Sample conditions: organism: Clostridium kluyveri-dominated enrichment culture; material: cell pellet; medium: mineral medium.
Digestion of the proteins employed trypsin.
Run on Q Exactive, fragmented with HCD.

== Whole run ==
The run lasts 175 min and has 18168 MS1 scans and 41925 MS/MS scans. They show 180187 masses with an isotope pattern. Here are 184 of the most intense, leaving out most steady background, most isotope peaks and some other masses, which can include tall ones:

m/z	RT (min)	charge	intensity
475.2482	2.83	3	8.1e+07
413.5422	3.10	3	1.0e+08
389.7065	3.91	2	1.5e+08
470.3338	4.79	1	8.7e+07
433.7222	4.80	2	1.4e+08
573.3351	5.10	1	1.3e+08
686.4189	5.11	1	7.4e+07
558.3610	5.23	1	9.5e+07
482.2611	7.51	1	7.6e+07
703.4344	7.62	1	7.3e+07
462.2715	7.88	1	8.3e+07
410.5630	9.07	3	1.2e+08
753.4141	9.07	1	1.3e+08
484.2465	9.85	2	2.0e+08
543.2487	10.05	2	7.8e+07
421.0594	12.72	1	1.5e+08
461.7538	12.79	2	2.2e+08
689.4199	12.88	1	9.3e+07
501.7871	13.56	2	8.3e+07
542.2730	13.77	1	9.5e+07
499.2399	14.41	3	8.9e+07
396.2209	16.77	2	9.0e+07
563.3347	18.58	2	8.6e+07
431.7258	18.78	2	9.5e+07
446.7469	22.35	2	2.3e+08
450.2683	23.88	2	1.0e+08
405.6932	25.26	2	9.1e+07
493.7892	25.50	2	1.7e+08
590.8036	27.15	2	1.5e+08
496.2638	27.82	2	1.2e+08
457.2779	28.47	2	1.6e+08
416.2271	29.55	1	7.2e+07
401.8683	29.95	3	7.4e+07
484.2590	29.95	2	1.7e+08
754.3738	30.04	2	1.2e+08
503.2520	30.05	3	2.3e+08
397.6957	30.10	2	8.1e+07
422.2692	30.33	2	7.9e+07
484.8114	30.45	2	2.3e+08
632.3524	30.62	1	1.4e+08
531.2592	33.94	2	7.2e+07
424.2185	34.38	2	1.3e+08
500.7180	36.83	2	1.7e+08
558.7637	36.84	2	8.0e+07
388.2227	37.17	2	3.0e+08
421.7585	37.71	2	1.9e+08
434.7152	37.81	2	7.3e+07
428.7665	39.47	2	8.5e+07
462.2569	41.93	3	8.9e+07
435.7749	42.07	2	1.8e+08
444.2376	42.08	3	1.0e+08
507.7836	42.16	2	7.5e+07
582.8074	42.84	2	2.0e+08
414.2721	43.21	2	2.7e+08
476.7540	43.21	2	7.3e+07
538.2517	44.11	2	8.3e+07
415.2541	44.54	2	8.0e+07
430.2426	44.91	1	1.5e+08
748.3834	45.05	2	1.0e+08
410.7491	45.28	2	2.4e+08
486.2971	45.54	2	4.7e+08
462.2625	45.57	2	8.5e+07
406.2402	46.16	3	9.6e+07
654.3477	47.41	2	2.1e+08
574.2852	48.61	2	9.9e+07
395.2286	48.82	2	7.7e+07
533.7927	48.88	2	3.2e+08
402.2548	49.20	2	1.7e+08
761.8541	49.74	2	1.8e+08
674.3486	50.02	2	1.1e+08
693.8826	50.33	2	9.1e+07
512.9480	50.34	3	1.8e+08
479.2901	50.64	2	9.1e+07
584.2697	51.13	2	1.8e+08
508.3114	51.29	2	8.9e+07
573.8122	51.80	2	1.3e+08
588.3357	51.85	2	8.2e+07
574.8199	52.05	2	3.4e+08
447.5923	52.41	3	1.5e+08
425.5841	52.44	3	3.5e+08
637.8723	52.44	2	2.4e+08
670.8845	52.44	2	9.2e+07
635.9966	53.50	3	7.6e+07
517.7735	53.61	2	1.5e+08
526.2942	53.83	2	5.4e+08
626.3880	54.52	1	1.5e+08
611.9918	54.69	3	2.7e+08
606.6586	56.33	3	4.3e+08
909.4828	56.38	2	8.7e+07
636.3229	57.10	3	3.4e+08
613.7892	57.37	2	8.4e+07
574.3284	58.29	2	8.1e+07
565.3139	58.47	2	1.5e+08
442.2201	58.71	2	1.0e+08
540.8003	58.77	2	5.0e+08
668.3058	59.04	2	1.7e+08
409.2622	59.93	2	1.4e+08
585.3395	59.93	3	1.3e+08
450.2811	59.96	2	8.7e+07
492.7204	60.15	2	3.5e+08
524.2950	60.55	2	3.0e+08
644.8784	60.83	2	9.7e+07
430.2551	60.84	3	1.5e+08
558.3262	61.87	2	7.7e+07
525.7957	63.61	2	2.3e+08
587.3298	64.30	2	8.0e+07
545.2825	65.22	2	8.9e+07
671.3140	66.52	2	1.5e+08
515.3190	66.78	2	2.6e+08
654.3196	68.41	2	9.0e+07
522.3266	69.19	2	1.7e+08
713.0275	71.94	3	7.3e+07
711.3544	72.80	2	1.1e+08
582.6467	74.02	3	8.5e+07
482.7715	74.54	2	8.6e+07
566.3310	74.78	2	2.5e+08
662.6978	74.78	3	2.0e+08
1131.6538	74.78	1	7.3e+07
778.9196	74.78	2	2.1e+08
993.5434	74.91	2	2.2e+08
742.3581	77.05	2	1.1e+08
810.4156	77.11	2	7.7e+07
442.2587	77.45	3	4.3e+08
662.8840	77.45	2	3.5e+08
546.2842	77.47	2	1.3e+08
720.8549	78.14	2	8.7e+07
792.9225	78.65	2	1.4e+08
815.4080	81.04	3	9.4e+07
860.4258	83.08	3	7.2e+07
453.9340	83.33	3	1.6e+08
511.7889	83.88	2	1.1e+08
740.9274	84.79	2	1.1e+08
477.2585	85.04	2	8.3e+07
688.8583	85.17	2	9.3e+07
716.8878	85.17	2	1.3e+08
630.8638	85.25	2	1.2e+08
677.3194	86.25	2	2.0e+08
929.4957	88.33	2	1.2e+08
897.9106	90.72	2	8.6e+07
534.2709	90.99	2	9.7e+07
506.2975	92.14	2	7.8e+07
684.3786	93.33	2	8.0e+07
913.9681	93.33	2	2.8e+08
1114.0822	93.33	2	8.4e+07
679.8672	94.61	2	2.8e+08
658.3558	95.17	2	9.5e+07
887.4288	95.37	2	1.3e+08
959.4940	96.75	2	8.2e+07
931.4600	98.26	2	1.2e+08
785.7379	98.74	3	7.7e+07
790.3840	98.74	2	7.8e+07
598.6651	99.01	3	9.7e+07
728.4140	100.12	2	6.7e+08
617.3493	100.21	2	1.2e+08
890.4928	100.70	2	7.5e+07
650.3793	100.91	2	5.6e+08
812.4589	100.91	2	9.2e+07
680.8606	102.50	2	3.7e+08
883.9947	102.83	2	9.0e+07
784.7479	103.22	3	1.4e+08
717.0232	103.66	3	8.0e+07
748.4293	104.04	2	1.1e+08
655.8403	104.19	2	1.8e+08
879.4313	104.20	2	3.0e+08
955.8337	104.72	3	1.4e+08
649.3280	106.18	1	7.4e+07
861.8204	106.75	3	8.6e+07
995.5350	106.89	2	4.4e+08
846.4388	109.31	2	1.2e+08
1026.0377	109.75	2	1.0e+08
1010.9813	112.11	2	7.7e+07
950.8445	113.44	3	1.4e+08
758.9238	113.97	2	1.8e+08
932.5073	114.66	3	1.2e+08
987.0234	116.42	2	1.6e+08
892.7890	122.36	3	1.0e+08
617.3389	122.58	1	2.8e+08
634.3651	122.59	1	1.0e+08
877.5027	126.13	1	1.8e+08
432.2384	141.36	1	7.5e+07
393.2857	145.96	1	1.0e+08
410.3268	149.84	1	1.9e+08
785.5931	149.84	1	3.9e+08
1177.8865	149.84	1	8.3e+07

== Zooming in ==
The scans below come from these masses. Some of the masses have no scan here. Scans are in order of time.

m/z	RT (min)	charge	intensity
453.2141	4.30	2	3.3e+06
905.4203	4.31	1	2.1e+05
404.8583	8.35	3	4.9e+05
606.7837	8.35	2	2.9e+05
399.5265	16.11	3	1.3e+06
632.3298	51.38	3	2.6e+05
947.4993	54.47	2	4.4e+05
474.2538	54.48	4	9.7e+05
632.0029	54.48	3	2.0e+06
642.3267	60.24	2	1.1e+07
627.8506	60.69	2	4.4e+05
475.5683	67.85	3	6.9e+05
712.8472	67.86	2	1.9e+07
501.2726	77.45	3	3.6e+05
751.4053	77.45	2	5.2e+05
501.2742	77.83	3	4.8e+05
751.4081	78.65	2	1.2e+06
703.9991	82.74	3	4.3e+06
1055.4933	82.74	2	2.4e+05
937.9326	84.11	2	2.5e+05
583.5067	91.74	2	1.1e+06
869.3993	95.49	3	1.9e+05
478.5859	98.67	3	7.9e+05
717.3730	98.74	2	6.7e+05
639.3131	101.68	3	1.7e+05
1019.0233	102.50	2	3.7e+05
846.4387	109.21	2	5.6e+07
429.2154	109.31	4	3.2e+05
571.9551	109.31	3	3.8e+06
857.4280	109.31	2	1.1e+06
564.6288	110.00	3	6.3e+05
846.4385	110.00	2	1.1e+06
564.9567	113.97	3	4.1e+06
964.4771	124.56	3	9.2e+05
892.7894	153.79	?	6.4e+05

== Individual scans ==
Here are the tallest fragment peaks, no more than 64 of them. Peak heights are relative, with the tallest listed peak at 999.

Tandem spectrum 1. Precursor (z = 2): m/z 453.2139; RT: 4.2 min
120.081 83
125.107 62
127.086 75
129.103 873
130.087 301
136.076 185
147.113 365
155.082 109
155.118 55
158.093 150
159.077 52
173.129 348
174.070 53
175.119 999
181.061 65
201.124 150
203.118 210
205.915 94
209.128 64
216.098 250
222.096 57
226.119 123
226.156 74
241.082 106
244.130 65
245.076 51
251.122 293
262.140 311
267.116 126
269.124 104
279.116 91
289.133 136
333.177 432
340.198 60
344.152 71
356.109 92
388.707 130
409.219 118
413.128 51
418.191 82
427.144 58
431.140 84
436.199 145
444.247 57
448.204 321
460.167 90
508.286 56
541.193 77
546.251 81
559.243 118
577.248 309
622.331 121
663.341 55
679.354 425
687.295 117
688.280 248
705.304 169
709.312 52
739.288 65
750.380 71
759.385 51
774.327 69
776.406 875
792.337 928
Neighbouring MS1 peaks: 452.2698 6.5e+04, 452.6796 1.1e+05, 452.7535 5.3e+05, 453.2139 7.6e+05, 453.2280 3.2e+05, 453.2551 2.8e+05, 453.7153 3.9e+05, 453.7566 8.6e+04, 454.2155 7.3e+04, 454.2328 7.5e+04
Sequence: ISQEDADK
Chance of being right: 0.99
Other possibilities: none found
Assigned peaks: {"129.10": "y1-H2O", "130.09": "y1-NH3", "147.11": "y1", "173.13": "a2", "201.12": "b2", "244.13": "y2-H2O", "262.14": "y2", "333.18": "y3", "344.15": "y6-H2O 2+", "431.14": "EDAD internal", "448.20": "y4", "460.17": "SQED internal", "577.25": "y5", "687.30": "y6-H2O", "688.28": "y6-NH3", "705.30": "y6", "774.33": "y7-H2O", "792.34": "y7"}
Another precursor seems to contribute: KPGNVYAR, charge 2, m/z 452.75; its peaks: y1 175.12, b2 226.16, y3 409.22, y4 508.29, y5 622.33, y6 679.35, y7 776.41

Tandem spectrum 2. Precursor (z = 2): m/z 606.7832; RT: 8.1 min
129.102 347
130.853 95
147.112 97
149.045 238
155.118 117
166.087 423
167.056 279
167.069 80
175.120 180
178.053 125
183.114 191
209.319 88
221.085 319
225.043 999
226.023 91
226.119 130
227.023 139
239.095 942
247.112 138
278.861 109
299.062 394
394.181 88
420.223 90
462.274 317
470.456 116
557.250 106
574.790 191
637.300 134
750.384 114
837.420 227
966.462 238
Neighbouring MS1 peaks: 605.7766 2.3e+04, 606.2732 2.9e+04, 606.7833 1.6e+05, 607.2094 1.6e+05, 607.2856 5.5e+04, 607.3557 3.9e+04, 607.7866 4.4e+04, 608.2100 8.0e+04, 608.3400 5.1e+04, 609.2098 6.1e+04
Sequence: VM[Oxidation]ESLKDC[Carbamidomethyl]SK
Chance of being right: 0.99
Other possibilities: none found
Assigned peaks: {"129.10": "y1-H2O", "147.11": "y1", "183.11": "b2-CH4SO", "247.11": "b2", "394.18": "y3", "557.25": "y9 2+", "574.79": "precursor-CH4SO 2+", "637.30": "y5", "750.38": "y6", "837.42": "y7", "966.46": "y8"}

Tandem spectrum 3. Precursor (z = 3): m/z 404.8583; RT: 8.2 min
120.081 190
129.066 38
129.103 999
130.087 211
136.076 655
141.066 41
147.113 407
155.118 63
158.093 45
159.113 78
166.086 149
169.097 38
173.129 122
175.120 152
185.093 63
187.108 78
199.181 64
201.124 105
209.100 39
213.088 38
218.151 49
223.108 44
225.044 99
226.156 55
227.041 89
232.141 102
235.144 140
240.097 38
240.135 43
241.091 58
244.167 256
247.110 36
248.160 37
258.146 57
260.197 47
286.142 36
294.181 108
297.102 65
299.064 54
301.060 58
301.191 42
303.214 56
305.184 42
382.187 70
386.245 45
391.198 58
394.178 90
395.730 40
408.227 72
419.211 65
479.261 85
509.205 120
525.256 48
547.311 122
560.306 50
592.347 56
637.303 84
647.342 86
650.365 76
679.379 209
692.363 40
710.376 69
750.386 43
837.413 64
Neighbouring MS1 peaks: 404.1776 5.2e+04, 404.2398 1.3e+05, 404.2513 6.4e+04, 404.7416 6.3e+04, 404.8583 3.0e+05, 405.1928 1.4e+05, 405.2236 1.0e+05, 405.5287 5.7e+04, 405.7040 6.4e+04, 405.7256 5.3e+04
The same neutral mass as scan 2, at another charge and at about the same time. Shared peaks include that scan's b2, y1, y3, y5, y6 and y7.
Sequence: VM[Oxidation]ESLKDC[Carbamidomethyl]SK
Chance of being right: 0.99
Other possibilities: none found
Assigned peaks: {"129.10": "y1-H2O", "130.09": "y1-NH3", "147.11": "y1", "247.11": "b2", "394.18": "y3", "419.21": "y7 2+", "509.21": "y4", "637.30": "y5", "750.39": "y6", "837.41": "y7"}

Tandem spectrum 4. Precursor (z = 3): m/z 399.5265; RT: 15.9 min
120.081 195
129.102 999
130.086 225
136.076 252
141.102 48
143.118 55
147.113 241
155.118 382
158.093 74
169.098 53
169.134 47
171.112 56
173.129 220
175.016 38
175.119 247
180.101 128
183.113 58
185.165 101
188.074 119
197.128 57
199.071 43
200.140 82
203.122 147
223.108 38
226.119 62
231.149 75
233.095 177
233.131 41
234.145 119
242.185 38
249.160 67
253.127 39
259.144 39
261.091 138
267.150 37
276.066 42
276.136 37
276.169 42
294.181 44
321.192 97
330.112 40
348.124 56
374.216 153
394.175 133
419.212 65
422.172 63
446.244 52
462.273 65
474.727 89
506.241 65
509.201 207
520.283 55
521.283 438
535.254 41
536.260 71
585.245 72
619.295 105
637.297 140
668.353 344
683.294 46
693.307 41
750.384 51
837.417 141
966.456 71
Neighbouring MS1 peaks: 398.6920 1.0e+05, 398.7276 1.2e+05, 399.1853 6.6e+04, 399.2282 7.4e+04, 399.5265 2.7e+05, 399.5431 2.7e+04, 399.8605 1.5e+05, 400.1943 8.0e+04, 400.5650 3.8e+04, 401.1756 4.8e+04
Against scan 2, this peptide measures about 15.99 Da lighter. Shared peaks include that scan's y1, y3, y5, y6, y7 and y8.
Sequence: VMESLKDC[Carbamidomethyl]SK
Chance of being right: 0.99
Other possibilities: none found
Assigned peaks: {"129.10": "y1-H2O", "130.09": "y1-NH3", "147.11": "y1", "203.12": "a2", "234.15": "y2", "330.11": "MES-H2O internal", "348.12": "MES internal", "394.18": "y3", "419.21": "y7 2+", "474.73": "y8-H2O 2+", "509.20": "y4", "619.30": "y5-H2O", "637.30": "y5", "750.38": "y6", "837.42": "y7", "966.46": "y8"}

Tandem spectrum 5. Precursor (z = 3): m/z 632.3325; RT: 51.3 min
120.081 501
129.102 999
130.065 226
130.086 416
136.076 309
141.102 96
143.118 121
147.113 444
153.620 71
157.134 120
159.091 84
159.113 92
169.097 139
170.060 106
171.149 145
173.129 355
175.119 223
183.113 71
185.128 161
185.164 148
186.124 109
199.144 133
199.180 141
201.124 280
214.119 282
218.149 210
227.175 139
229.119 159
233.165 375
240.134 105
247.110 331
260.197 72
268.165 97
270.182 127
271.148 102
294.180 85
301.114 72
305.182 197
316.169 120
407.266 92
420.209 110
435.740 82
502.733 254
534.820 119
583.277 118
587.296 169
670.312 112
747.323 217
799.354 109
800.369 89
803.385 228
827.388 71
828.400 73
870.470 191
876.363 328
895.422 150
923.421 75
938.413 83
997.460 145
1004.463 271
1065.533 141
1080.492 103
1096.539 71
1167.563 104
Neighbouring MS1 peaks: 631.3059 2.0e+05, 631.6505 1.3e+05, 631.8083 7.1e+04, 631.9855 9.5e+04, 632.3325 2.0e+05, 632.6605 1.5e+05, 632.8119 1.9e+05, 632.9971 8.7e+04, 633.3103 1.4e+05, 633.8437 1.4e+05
Sequence: IVREEKDLLESYN[Deamidated]SAK
Chance of being right: 0.99
Other possibilities: none found
Assigned peaks: {"129.10": "y1-H2O", "130.09": "y1-NH3", "136.08": "Y immonium", "147.11": "y1", "185.16": "a2", "201.12": "y2-NH3", "218.15": "y2", "305.18": "y3", "420.21": "y4", "435.74": "b7 2+", "583.28": "y5", "670.31": "y6", "799.35": "y7", "870.47": "b7"}

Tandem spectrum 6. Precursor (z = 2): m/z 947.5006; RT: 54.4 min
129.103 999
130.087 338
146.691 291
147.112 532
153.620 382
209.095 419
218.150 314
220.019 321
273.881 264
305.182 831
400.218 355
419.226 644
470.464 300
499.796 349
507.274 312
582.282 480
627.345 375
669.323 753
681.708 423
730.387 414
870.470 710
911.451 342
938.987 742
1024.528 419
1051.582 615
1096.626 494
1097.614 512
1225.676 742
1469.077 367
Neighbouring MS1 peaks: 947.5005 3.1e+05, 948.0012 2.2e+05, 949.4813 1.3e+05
Relative to scan 5, the neutral mass is about 0.99 Da lighter. The peaks in common include that scan's b7, y1, y2 and y3. Moved by the same mass: scan 5's y4 to 419.23, y5 to 582.28, y6 to 669.32.
Sequence: IVREEKDLLESYNSAK
Chance of being right: 0.99
Other possibilities: none found
Assigned peaks: {"129.10": "y1-H2O", "130.09": "y1-NH3", "147.11": "y1", "218.15": "y2", "305.18": "y3", "419.23": "y4", "582.28": "y5", "627.35": "b5", "669.32": "y6", "870.47": "b7", "911.45": "y8", "938.99": "precursor-NH3 2+", "1024.53": "y9", "1096.63": "b9", "1225.68": "b10"}

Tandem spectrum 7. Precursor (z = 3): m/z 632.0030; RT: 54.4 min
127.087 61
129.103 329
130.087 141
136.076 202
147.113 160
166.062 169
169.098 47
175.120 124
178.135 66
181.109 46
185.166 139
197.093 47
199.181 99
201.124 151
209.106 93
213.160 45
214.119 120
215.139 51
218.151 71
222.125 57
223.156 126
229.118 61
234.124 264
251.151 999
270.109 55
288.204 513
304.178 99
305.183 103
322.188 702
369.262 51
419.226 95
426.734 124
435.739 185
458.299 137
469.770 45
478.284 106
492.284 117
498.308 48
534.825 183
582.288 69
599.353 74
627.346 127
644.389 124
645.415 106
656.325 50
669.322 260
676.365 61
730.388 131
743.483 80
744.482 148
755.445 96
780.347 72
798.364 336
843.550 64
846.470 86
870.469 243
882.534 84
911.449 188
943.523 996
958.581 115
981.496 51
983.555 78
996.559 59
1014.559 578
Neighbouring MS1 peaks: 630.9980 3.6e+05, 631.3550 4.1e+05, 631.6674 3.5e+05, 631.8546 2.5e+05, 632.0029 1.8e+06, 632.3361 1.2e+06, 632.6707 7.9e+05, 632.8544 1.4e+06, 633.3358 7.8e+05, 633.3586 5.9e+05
Same neutral mass as scan 6, in a different charge state and at about the same time. The peaks in common include scan 6's b7, y1, y2, y3, y4, y5, y6 and y8.
Sequence: IVREEKDLLESYNSAK
Chance of being right: 0.99
Other possibilities: none found
Assigned peaks: {"129.10": "y1-H2O", "130.09": "y1-NH3", "136.08": "Y immonium", "147.11": "y1", "185.17": "a2", "201.12": "y2-NH3", "213.16": "b2", "218.15": "y2", "305.18": "y3", "369.26": "b3", "419.23": "y4", "426.73": "b7-H2O 2+", "435.74": "b7 2+", "492.28": "b8 2+", "498.31": "b4", "582.29": "y5", "599.35": "a5", "627.35": "b5", "669.32": "y6", "755.45": "b6", "780.35": "y7-H2O", "798.36": "y7", "870.47": "b7", "911.45": "y8", "983.56": "b8"}

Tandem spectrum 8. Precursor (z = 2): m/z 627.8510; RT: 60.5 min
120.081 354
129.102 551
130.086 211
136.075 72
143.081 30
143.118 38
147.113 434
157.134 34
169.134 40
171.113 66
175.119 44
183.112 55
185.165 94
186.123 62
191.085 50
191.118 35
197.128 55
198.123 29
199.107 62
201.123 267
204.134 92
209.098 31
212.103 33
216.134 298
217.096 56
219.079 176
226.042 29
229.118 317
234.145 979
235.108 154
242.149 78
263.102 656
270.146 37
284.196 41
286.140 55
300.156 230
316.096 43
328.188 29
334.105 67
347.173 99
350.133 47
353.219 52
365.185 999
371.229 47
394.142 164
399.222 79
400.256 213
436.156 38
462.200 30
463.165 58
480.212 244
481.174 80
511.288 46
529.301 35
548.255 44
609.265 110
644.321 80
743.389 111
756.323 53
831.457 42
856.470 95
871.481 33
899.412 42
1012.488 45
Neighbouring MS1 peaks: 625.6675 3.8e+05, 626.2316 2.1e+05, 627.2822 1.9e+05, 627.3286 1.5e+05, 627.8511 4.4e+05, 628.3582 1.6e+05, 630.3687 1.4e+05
Sequence: IDAVIVDEPVGK
Chance of being right: 0.99
Other possibilities: none found
Assigned peaks: {"129.10": "y1-H2O", "130.09": "y1-NH3", "147.11": "y1", "186.12": "y2-H2O", "201.12": "a2", "204.13": "y2", "229.12": "b2", "284.20": "AVI internal", "286.14": "DAV internal", "300.16": "b3", "328.19": "IVD internal", "371.23": "a4", "399.22": "b4", "400.26": "y4", "511.29": "y5-H2O", "529.30": "y5", "644.32": "y6", "743.39": "y7", "856.47": "y8"}

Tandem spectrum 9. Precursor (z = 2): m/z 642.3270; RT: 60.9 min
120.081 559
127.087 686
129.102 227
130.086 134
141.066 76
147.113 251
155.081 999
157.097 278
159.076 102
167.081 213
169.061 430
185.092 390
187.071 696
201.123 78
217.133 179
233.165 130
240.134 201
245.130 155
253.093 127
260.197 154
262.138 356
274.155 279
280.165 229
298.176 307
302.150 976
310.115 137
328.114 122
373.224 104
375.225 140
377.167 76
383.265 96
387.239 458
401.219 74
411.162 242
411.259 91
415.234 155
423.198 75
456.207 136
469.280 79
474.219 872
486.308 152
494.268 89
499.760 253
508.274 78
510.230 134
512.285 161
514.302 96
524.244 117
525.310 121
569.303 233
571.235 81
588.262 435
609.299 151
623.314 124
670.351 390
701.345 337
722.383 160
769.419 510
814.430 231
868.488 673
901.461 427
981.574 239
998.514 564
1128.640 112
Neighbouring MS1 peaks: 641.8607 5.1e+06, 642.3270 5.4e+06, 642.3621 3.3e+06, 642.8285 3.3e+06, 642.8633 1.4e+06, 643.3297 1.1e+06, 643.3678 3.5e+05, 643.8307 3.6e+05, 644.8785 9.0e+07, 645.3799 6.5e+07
Sequence: EGVPSIINPDDK
Chance of being right: 0.99
Other possibilities: none found
Assigned peaks: {"129.10": "y1-H2O", "130.09": "y1-NH3", "147.11": "y1", "159.08": "a2", "169.06": "b2-H2O", "187.07": "b2", "262.14": "y2", "280.17": "PSI-H2O internal", "298.18": "PSI internal", "328.11": "PDD internal", "377.17": "y3", "411.26": "PSII internal", "456.21": "y4-H2O", "474.22": "y4", "499.76": "y9 2+", "571.24": "y5-NH3", "588.26": "y5", "701.35": "y6", "814.43": "y7", "901.46": "y8", "998.51": "y9"}

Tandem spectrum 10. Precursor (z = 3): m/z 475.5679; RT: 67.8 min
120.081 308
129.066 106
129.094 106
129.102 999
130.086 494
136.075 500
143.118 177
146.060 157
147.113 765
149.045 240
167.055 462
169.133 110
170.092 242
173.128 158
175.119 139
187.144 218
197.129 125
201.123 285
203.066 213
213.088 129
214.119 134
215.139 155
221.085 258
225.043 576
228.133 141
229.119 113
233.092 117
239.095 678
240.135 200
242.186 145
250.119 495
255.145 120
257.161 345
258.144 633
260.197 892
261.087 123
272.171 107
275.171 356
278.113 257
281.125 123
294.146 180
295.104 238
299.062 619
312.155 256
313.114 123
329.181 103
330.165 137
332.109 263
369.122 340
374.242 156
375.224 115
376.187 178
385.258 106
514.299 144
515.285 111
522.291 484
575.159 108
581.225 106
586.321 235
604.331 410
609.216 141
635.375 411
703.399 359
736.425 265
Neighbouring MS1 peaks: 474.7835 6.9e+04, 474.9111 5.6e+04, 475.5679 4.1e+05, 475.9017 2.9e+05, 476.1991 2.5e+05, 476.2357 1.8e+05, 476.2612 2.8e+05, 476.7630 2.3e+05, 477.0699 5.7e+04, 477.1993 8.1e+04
Sequence: NYSDEIVETVQK
Chance of being right: 0.99
Other possibilities: none found
Assigned peaks: {"129.10": "y1-H2O", "130.09": "y1-NH3", "136.08": "Y immonium", "147.11": "y1", "250.12": "a2", "257.16": "y2-H2O", "258.14": "y2-NH3", "261.09": "b2-NH3", "275.17": "y2", "278.11": "b2", "312.16": "VET-H2O internal", "329.18": "TVQ internal", "330.17": "VET internal", "332.11": "SDE internal", "374.24": "y3", "586.32": "y5-H2O", "604.33": "y5", "609.22": "b5", "703.40": "y6"}

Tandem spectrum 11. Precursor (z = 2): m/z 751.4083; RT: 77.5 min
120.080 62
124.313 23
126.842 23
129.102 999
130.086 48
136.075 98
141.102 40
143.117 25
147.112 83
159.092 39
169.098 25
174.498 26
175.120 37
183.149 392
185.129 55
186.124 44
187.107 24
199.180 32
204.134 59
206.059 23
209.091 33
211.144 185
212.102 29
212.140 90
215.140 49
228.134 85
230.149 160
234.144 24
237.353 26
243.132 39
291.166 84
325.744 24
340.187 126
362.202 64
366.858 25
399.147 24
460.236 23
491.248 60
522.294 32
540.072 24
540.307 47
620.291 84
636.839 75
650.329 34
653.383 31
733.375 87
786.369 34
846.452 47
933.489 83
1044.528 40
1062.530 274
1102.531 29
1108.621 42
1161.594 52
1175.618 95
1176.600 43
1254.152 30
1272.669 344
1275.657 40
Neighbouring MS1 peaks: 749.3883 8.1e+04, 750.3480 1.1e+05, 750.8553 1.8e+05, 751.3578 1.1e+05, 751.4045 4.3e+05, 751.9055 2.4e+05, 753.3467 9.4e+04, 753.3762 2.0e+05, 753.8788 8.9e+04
Sequence: TKPIESLLEEASGK
Chance of being right: 0.99
Other possibilities: none found
Assigned peaks: {"129.10": "y1-H2O", "130.09": "y1-NH3", "147.11": "y1", "186.12": "y2-H2O", "187.11": "y2-NH3", "204.13": "y2", "212.14": "b2-H2O", "230.15": "b2", "291.17": "y3", "340.19": "PIE internal", "362.20": "y4", "491.25": "y5", "540.31": "PIESL internal", "620.29": "y6", "636.84": "y12 2+", "653.38": "PIESLL internal", "733.38": "y7", "846.45": "y8", "933.49": "y9", "1044.53": "y10-H2O", "1062.53": "y10", "1175.62": "y11", "1272.67": "y12"}

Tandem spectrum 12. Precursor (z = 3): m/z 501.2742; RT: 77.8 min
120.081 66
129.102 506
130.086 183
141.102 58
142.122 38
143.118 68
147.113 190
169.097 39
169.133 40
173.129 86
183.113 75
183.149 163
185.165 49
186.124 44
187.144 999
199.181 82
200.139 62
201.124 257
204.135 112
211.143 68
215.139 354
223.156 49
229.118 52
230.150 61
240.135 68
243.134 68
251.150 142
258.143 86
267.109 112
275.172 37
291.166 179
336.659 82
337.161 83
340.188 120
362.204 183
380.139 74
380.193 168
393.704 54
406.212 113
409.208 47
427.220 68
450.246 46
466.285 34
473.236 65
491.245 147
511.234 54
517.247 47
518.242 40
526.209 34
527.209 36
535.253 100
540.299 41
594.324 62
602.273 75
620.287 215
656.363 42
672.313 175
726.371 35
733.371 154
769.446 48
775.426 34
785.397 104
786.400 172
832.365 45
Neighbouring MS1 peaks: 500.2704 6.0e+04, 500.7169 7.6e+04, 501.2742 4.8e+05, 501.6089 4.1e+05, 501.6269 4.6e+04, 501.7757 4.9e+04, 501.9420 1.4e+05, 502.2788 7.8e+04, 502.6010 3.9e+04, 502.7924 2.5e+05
Same neutral mass as scan 11, at another charge and at about the same time. Recurring here: scan 11's b2, y1, y2, y3, y4, y5, y6 and y7.
Sequence: TKPIESLLEEASGK
Chance of being right: 0.99
Other possibilities: none found
Assigned peaks: {"129.10": "y1-H2O", "130.09": "y1-NH3", "147.11": "y1", "186.12": "y2-H2O", "204.14": "y2", "230.15": "b2", "291.17": "y3", "340.19": "PIE internal", "362.20": "y4", "427.22": "PIES internal", "473.24": "y5-H2O", "491.25": "y5", "602.27": "y6-H2O", "620.29": "y6", "656.36": "b6", "733.37": "y7", "769.45": "b7"}

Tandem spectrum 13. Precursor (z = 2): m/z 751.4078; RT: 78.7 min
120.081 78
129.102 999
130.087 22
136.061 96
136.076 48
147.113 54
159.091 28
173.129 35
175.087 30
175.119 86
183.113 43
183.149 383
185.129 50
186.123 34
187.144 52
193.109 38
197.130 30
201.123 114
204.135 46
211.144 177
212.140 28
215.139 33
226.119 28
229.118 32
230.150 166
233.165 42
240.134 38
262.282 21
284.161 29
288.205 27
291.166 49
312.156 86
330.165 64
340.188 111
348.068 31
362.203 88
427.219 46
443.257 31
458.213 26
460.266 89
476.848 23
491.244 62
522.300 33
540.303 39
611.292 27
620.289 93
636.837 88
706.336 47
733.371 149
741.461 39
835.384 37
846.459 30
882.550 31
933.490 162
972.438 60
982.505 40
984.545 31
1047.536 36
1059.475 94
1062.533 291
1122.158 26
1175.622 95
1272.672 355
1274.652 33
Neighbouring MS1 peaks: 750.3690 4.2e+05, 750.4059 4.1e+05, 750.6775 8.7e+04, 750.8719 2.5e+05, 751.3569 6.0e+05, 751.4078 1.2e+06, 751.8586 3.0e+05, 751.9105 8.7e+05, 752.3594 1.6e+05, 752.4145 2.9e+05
Same neutral mass as scan 12, in a different charge state. Recurring here: scan 12's b2, y1, y2, y3, y4, y5, y6 and y7.
Sequence: TKPIESLLEEASGK
Chance of being right: 0.99
Other possibilities: none found
Assigned peaks: {"129.10": "y1-H2O", "130.09": "y1-NH3", "147.11": "y1", "186.12": "y2-H2O", "204.14": "y2", "212.14": "b2-H2O", "230.15": "b2", "291.17": "y3", "312.16": "IES-H2O internal", "330.17": "IES internal", "340.19": "PIE internal", "362.20": "y4", "427.22": "PIES internal", "491.24": "y5", "540.30": "PIESL internal", "620.29": "y6", "636.84": "y12 2+", "733.37": "y7", "846.46": "y8", "933.49": "y9", "1062.53": "y10", "1175.62": "y11", "1272.67": "y12"}

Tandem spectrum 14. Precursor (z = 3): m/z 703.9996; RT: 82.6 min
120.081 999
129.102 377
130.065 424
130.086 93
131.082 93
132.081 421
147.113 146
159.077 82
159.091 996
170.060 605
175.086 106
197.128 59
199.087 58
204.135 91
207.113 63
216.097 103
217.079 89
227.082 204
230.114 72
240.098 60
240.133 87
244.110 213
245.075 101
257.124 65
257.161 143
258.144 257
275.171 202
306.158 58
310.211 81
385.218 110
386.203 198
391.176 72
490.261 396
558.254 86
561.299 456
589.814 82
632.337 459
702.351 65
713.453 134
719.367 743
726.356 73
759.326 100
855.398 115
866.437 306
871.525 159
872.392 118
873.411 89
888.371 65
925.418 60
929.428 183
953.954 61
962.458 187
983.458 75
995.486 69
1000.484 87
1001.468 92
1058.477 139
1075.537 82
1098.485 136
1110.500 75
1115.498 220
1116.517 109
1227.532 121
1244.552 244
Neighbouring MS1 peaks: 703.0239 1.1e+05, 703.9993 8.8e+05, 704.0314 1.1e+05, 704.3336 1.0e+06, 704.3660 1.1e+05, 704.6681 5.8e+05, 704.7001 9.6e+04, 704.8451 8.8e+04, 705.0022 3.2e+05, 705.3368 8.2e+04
Sequence: WGLTREEQDEFSAASQQK
Chance of being right: 0.99
Other possibilities: none found
Assigned peaks: {"120.08": "F immonium", "129.10": "y1-H2O", "130.09": "y1-NH3", "131.08": "SA-CO internal", "147.11": "y1", "159.08": "SA internal", "159.09": "W immonium", "216.10": "SQ internal", "230.11": "SAA internal", "244.11": "b2", "245.08": "DE internal", "257.12": "QQ internal", "257.16": "y2-H2O", "258.14": "y2-NH3", "275.17": "y2", "385.22": "y3-H2O", "386.20": "y3-NH3", "490.26": "y4", "558.25": "b9 2+", "561.30": "y5", "632.34": "y6", "719.37": "y7", "726.36": "b6-NH3", "855.40": "b7-NH3", "866.44": "y8", "953.95": "y17-NH3 2+", "962.46": "y17 2+", "983.46": "b8-NH3", "995.49": "y9", "1000.48": "b8", "1098.49": "b9-NH3", "1110.50": "y10", "1115.50": "b9", "1227.53": "b10-NH3", "1244.55": "b10"}

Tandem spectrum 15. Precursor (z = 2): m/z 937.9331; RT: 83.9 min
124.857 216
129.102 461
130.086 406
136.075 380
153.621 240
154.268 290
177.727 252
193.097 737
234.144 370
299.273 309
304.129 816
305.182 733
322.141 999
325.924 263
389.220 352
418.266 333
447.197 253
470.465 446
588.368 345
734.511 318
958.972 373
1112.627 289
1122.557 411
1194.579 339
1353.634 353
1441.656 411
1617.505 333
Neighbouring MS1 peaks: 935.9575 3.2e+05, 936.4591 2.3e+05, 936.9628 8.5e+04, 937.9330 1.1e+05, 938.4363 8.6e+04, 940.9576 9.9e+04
Sequence: GYTLSC[Carbamidomethyl]AESC[Carbamidomethyl]TGGLIASK
Chance of being right: 0.90
Other possibilities: none found
Assigned peaks: {"129.10": "y1-H2O", "130.09": "y1-NH3", "136.08": "Y immonium", "193.10": "a2", "234.14": "y2", "304.13": "b3-H2O", "305.18": "y3", "322.14": "b3", "418.27": "y4", "588.37": "y6", "1122.56": "y11", "1353.63": "y13"}

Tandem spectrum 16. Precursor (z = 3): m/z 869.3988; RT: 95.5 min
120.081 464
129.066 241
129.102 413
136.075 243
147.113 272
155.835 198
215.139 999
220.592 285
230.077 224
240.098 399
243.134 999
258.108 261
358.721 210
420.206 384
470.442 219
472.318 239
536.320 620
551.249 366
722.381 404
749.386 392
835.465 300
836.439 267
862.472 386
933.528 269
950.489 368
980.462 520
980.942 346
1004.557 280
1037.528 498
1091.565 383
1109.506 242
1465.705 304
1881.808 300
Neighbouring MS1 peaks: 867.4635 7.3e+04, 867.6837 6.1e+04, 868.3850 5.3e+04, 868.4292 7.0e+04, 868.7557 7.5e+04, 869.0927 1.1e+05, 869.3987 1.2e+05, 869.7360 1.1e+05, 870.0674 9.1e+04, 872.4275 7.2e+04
Sequence: LEEQFSEDYADNKSDIADVVYR
Chance of being right: 0.90
Other possibilities: none found
Assigned peaks: {"120.08": "F immonium", "136.08": "Y immonium", "215.14": "a2", "230.08": "DN internal", "240.10": "EQ-H2O internal", "243.13": "b2", "258.11": "EQ internal", "536.32": "y4", "722.38": "y6", "835.47": "y7", "950.49": "y8", "980.46": "y17 2+", "1037.53": "y9", "1109.51": "y19-NH3 2+", "1465.71": "y13"}

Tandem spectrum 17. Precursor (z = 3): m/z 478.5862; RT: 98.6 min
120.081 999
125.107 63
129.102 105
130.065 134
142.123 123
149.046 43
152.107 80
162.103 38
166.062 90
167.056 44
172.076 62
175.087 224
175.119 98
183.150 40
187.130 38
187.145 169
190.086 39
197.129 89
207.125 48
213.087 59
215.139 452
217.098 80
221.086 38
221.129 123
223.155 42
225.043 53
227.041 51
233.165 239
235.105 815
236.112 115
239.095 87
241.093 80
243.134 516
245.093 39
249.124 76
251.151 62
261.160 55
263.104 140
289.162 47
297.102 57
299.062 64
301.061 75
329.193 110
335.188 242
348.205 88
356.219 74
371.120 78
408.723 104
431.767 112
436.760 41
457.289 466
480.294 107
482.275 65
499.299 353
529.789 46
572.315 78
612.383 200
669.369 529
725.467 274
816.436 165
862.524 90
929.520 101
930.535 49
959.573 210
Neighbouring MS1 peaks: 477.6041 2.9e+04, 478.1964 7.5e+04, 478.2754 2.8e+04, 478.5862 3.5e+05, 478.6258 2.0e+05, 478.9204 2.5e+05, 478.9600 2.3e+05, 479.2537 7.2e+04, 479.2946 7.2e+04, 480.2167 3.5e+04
Sequence: DFLELFPDKGPR
Chance of being right: 0.99
Other possibilities: none found
Assigned peaks: {"120.08": "F immonium", "175.12": "y1", "213.09": "PD internal", "215.14": "LE-CO internal", "233.17": "FL-CO internal", "235.11": "a2", "243.13": "LE internal", "245.09": "b2-H2O", "261.16": "FL internal", "263.10": "b2", "329.19": "y3", "335.19": "y6 2+", "356.22": "LEL internal", "408.72": "y7 2+", "457.29": "y4", "529.79": "y9 2+", "572.32": "y5", "669.37": "y6", "816.44": "y7", "929.52": "y8"}

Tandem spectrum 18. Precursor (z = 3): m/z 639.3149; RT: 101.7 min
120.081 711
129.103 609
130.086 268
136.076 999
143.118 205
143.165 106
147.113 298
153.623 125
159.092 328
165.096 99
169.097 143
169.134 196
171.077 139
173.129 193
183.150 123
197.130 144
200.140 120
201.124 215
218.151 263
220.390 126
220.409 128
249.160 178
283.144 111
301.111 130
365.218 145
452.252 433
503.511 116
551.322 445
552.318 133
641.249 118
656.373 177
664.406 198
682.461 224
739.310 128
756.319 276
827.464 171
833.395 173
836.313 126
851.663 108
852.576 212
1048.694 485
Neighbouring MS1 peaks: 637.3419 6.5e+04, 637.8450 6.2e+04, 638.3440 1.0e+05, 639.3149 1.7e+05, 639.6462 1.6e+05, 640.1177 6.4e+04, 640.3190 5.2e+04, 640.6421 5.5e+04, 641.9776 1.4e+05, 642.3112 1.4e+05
Sequence: ESGNEKEISDYLVSFAK
Chance of being right: 0.90
Other possibilities: none found
Assigned peaks: {"120.08": "F immonium", "129.10": "y1-H2O", "130.09": "y1-NH3", "136.08": "Y immonium", "147.11": "y1", "200.14": "y2-H2O", "201.12": "y2-NH3", "218.15": "y2", "365.22": "y3", "452.25": "y4", "551.32": "y5", "664.41": "y6", "756.32": "b7-H2O", "827.46": "y7"}

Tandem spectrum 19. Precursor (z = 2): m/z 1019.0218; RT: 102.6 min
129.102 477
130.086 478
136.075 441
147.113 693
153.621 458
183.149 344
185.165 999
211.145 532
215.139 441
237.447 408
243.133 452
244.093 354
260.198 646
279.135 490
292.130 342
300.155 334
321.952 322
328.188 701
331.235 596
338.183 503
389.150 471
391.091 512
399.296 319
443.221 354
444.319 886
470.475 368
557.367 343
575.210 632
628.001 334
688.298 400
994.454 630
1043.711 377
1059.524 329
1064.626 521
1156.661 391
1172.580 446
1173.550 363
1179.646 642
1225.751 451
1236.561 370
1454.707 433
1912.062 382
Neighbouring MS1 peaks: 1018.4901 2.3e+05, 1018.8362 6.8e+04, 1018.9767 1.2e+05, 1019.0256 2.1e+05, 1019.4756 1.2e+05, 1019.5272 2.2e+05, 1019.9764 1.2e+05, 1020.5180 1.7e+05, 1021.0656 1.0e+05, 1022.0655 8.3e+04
Sequence: VLDAGQC[Carbamidomethyl]NDSYSLAVIALK
Chance of being right: 0.90
Other possibilities: none found
Assigned peaks: {"129.10": "y1-H2O", "130.09": "y1-NH3", "136.08": "Y immonium", "147.11": "y1", "185.17": "a2", "244.09": "DAG internal", "260.20": "y2", "300.16": "LDA internal", "328.19": "b3", "331.24": "y3", "444.32": "y4"}

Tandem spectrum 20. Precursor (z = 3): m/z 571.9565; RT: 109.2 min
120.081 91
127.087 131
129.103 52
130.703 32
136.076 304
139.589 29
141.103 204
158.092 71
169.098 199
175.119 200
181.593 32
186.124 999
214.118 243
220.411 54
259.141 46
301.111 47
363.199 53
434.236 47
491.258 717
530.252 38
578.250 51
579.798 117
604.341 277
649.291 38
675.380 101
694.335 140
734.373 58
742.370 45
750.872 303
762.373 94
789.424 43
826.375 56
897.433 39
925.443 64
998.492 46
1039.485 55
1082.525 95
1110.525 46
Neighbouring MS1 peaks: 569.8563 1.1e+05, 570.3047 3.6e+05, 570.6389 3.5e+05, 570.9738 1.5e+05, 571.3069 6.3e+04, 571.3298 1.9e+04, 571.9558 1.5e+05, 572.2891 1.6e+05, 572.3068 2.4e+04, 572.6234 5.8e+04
Sequence: NVINDAIYNALGASTR with a sodium ion in place of a proton (+21.982 Da); the site is not settled
Chance of being right: 0.90
Other possibilities: none found
Assigned peaks: {"136.08": "Y immonium", "158.09": "y1-NH3", "175.12": "y1", "186.12": "a2", "214.12": "b2", "259.14": "y2-NH3", "363.20": "y3", "434.24": "y4", "491.26": "y5", "578.25": "b5", "604.34": "y6", "649.29": "b6", "675.38": "y7", "694.34": "y13 2+", "742.37": "y14-NH3 2+", "750.87": "y14 2+", "762.37": "b7", "789.42": "y8", "925.44": "b8", "1039.49": "b9", "1082.53": "a10", "1110.53": "b10"}

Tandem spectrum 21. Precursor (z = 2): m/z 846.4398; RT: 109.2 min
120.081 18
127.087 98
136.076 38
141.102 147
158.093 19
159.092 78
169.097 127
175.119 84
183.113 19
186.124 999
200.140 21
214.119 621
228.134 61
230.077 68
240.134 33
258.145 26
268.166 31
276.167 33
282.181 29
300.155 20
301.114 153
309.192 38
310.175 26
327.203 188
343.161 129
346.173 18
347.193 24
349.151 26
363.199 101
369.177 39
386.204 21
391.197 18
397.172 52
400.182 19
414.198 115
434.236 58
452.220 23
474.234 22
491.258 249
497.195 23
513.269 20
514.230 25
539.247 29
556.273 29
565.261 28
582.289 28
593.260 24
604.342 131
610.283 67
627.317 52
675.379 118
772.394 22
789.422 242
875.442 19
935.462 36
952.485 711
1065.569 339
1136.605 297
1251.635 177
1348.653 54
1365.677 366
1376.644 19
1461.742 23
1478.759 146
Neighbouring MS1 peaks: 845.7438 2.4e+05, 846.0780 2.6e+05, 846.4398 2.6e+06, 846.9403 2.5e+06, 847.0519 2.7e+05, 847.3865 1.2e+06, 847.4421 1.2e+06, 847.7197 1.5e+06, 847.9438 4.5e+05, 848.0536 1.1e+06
Compared with scan 20, this peptide measures about 21.98 Da lighter. The peaks in common include scan 20's b2, y1, y3, y4, y5, y6, y7 and y8. Moved by the same mass: that scan's b5 to 556.27.
Sequence: NVINDAIYNALGASTR
Chance of being right: 0.99
Other possibilities: none found
Assigned peaks: {"136.08": "Y immonium", "158.09": "y1-NH3", "175.12": "y1", "186.12": "a2", "200.14": "IN-CO internal", "214.12": "b2", "228.13": "IN internal", "230.08": "ND internal", "276.17": "y2", "300.16": "DAI internal", "301.11": "NDA internal", "309.19": "b3-H2O", "310.18": "b3-NH3", "327.20": "b3", "343.16": "IND internal", "346.17": "y3-NH3", "349.15": "YNA internal", "363.20": "y3", "391.20": "IYN internal", "414.20": "INDA internal", "434.24": "y4", "474.23": "y5-NH3", "491.26": "y5", "539.25": "b5-NH3", "556.27": "b5", "604.34": "y6", "610.28": "b6-NH3", "675.38": "y7", "772.39": "y8-NH3", "789.42": "y8", "935.46": "y9-NH3", "952.49": "y9", "1065.57": "y10", "1136.61": "y11", "1251.64": "y12", "1348.65": "y13-NH3", "1365.68": "y13", "1461.74": "y14-NH3", "1478.76": "y14"}

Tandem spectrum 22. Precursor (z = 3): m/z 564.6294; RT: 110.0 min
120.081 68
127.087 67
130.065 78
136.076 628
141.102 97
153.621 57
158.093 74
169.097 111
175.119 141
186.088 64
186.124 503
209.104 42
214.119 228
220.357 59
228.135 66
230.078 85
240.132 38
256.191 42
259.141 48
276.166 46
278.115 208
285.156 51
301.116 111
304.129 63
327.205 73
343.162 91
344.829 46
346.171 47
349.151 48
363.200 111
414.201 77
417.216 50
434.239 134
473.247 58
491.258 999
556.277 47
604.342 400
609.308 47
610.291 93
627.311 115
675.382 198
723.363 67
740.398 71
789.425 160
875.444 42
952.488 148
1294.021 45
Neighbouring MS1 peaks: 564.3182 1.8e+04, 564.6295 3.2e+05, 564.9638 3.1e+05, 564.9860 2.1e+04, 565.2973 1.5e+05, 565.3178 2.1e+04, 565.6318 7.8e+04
The same neutral mass as scan 21, at another charge. The peaks in common include that scan's y2, y3, y4, y5, y6, y7, y8 and y9.
Sequence: NVINDAIYNALGASTR
Chance of being right: 0.99
Other possibilities: none found
Assigned peaks: {"136.08": "Y immonium", "158.09": "y1-NH3", "175.12": "y1", "186.09": "NA internal", "186.12": "a2", "214.12": "b2", "228.14": "IN internal", "230.08": "ND internal", "259.14": "y2-NH3", "276.17": "y2", "278.12": "YN internal", "301.12": "NDA internal", "327.21": "b3", "343.16": "IND internal", "346.17": "y3-NH3", "349.15": "YNA internal", "363.20": "y3", "414.20": "INDA internal", "417.22": "y4-NH3", "434.24": "y4", "473.25": "y5-H2O", "491.26": "y5", "556.28": "b5", "604.34": "y6", "609.31": "b6-H2O", "610.29": "b6-NH3", "627.31": "b6", "675.38": "y7", "723.36": "b7-NH3", "740.40": "b7", "789.43": "y8", "952.49": "y9"}

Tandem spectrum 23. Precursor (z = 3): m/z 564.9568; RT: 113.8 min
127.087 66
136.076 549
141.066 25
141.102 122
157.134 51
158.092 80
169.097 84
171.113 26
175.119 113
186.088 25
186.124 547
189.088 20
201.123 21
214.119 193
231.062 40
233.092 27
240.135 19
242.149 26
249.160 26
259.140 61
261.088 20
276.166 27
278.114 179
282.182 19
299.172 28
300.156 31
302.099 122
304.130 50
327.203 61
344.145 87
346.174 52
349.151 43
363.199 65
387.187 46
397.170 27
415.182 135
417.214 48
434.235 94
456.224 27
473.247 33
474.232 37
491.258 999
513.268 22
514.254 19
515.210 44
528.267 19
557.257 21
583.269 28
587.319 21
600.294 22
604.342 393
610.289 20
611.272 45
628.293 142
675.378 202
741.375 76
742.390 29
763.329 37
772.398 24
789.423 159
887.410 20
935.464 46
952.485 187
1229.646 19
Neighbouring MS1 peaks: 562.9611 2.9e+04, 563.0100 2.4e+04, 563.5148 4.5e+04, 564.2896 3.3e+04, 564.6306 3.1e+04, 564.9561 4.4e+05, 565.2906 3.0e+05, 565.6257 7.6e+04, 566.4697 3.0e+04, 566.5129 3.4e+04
Against scan 22, this peptide measures about 0.98 Da heavier. Shared peaks include scan 22's y2, y3, y4, y5, y6, y7, y8 and y9. Moved by the same mass: scan 22's b5 to 557.26, b6 to 628.29, b7 to 741.38.
Sequence: NVIN[Deamidated]DAIYNALGASTR
Chance of being right: 0.98
Other possibilities: none found
Assigned peaks: {"136.08": "Y immonium", "158.09": "y1-NH3", "171.11": "LG internal", "175.12": "y1", "186.09": "NA internal", "186.12": "a2", "189.09": "ST internal", "214.12": "b2", "231.06": "N[Deamidated]D internal", "242.15": "ALG internal", "259.14": "y2-NH3", "276.17": "y2", "278.11": "YN internal", "299.17": "NAL internal", "300.16": "DAI internal", "302.10": "N[Deamidated]DA internal", "327.20": "b3", "344.15": "IN[Deamidated]D internal", "346.17": "y3-NH3", "349.15": "YNA internal", "363.20": "y3", "415.18": "IN[Deamidated]DA internal", "417.21": "y4-NH3", "434.24": "y4", "456.22": "y13 3+", "473.25": "y5-H2O", "474.23": "y5-NH3", "491.26": "y5", "557.26": "b5", "587.32": "y6-NH3", "604.34": "y6", "610.29": "b6-H2O", "611.27": "b6-NH3", "628.29": "b6", "675.38": "y7", "741.38": "b7", "772.40": "y8-NH3", "789.42": "y8", "887.41": "b8-NH3", "935.46": "y9-NH3", "952.49": "y9"}

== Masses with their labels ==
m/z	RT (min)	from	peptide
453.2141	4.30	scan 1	ISQEDADK
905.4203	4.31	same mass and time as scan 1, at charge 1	ISQEDADK
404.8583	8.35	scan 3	VM[Oxidation]ESLKDC[Carbamidomethyl]SK
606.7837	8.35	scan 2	VM[Oxidation]ESLKDC[Carbamidomethyl]SK
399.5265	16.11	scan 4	VMESLKDC[Carbamidomethyl]SK
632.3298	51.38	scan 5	IVREEKDLLESYN[Deamidated]SAK
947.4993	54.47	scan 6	IVREEKDLLESYNSAK
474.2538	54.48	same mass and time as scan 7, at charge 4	IVREEKDLLESYNSAK
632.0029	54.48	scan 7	IVREEKDLLESYNSAK
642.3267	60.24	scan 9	EGVPSIINPDDK
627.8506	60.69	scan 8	IDAVIVDEPVGK
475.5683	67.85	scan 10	NYSDEIVETVQK
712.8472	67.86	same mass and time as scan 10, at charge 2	NYSDEIVETVQK
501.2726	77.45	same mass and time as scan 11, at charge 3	TKPIESLLEEASGK
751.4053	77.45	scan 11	TKPIESLLEEASGK
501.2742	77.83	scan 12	TKPIESLLEEASGK
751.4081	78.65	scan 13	TKPIESLLEEASGK
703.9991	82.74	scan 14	WGLTREEQDEFSAASQQK
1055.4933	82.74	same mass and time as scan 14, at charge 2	WGLTREEQDEFSAASQQK
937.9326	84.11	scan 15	GYTLSC[Carbamidomethyl]AESC[Carbamidomethyl]TGGLIASK
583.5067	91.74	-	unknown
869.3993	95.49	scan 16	LEEQFSEDYADNKSDIADVVYR
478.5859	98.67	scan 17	DFLELFPDKGPR
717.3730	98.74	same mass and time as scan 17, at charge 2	DFLELFPDKGPR
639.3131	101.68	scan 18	ESGNEKEISDYLVSFAK
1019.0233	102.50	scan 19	VLDAGQC[Carbamidomethyl]NDSYSLAVIALK
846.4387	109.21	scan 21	NVINDAIYNALGASTR
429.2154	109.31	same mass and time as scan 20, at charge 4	NVINDAIYNALGASTR and a sodium ion in place of a proton (+21.982 Da), position not fixed by the fragments
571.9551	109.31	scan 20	NVINDAIYNALGASTR with a sodium ion in place of a proton (+21.982 Da) (unlocalised)
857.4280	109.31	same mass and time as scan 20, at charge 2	NVINDAIYNALGASTR with a sodium ion in place of a proton (+21.982 Da); the site is not settled
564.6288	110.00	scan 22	NVINDAIYNALGASTR
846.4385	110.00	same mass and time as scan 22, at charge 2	NVINDAIYNALGASTR
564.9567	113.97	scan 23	NVIN[Deamidated]DAIYNALGASTR
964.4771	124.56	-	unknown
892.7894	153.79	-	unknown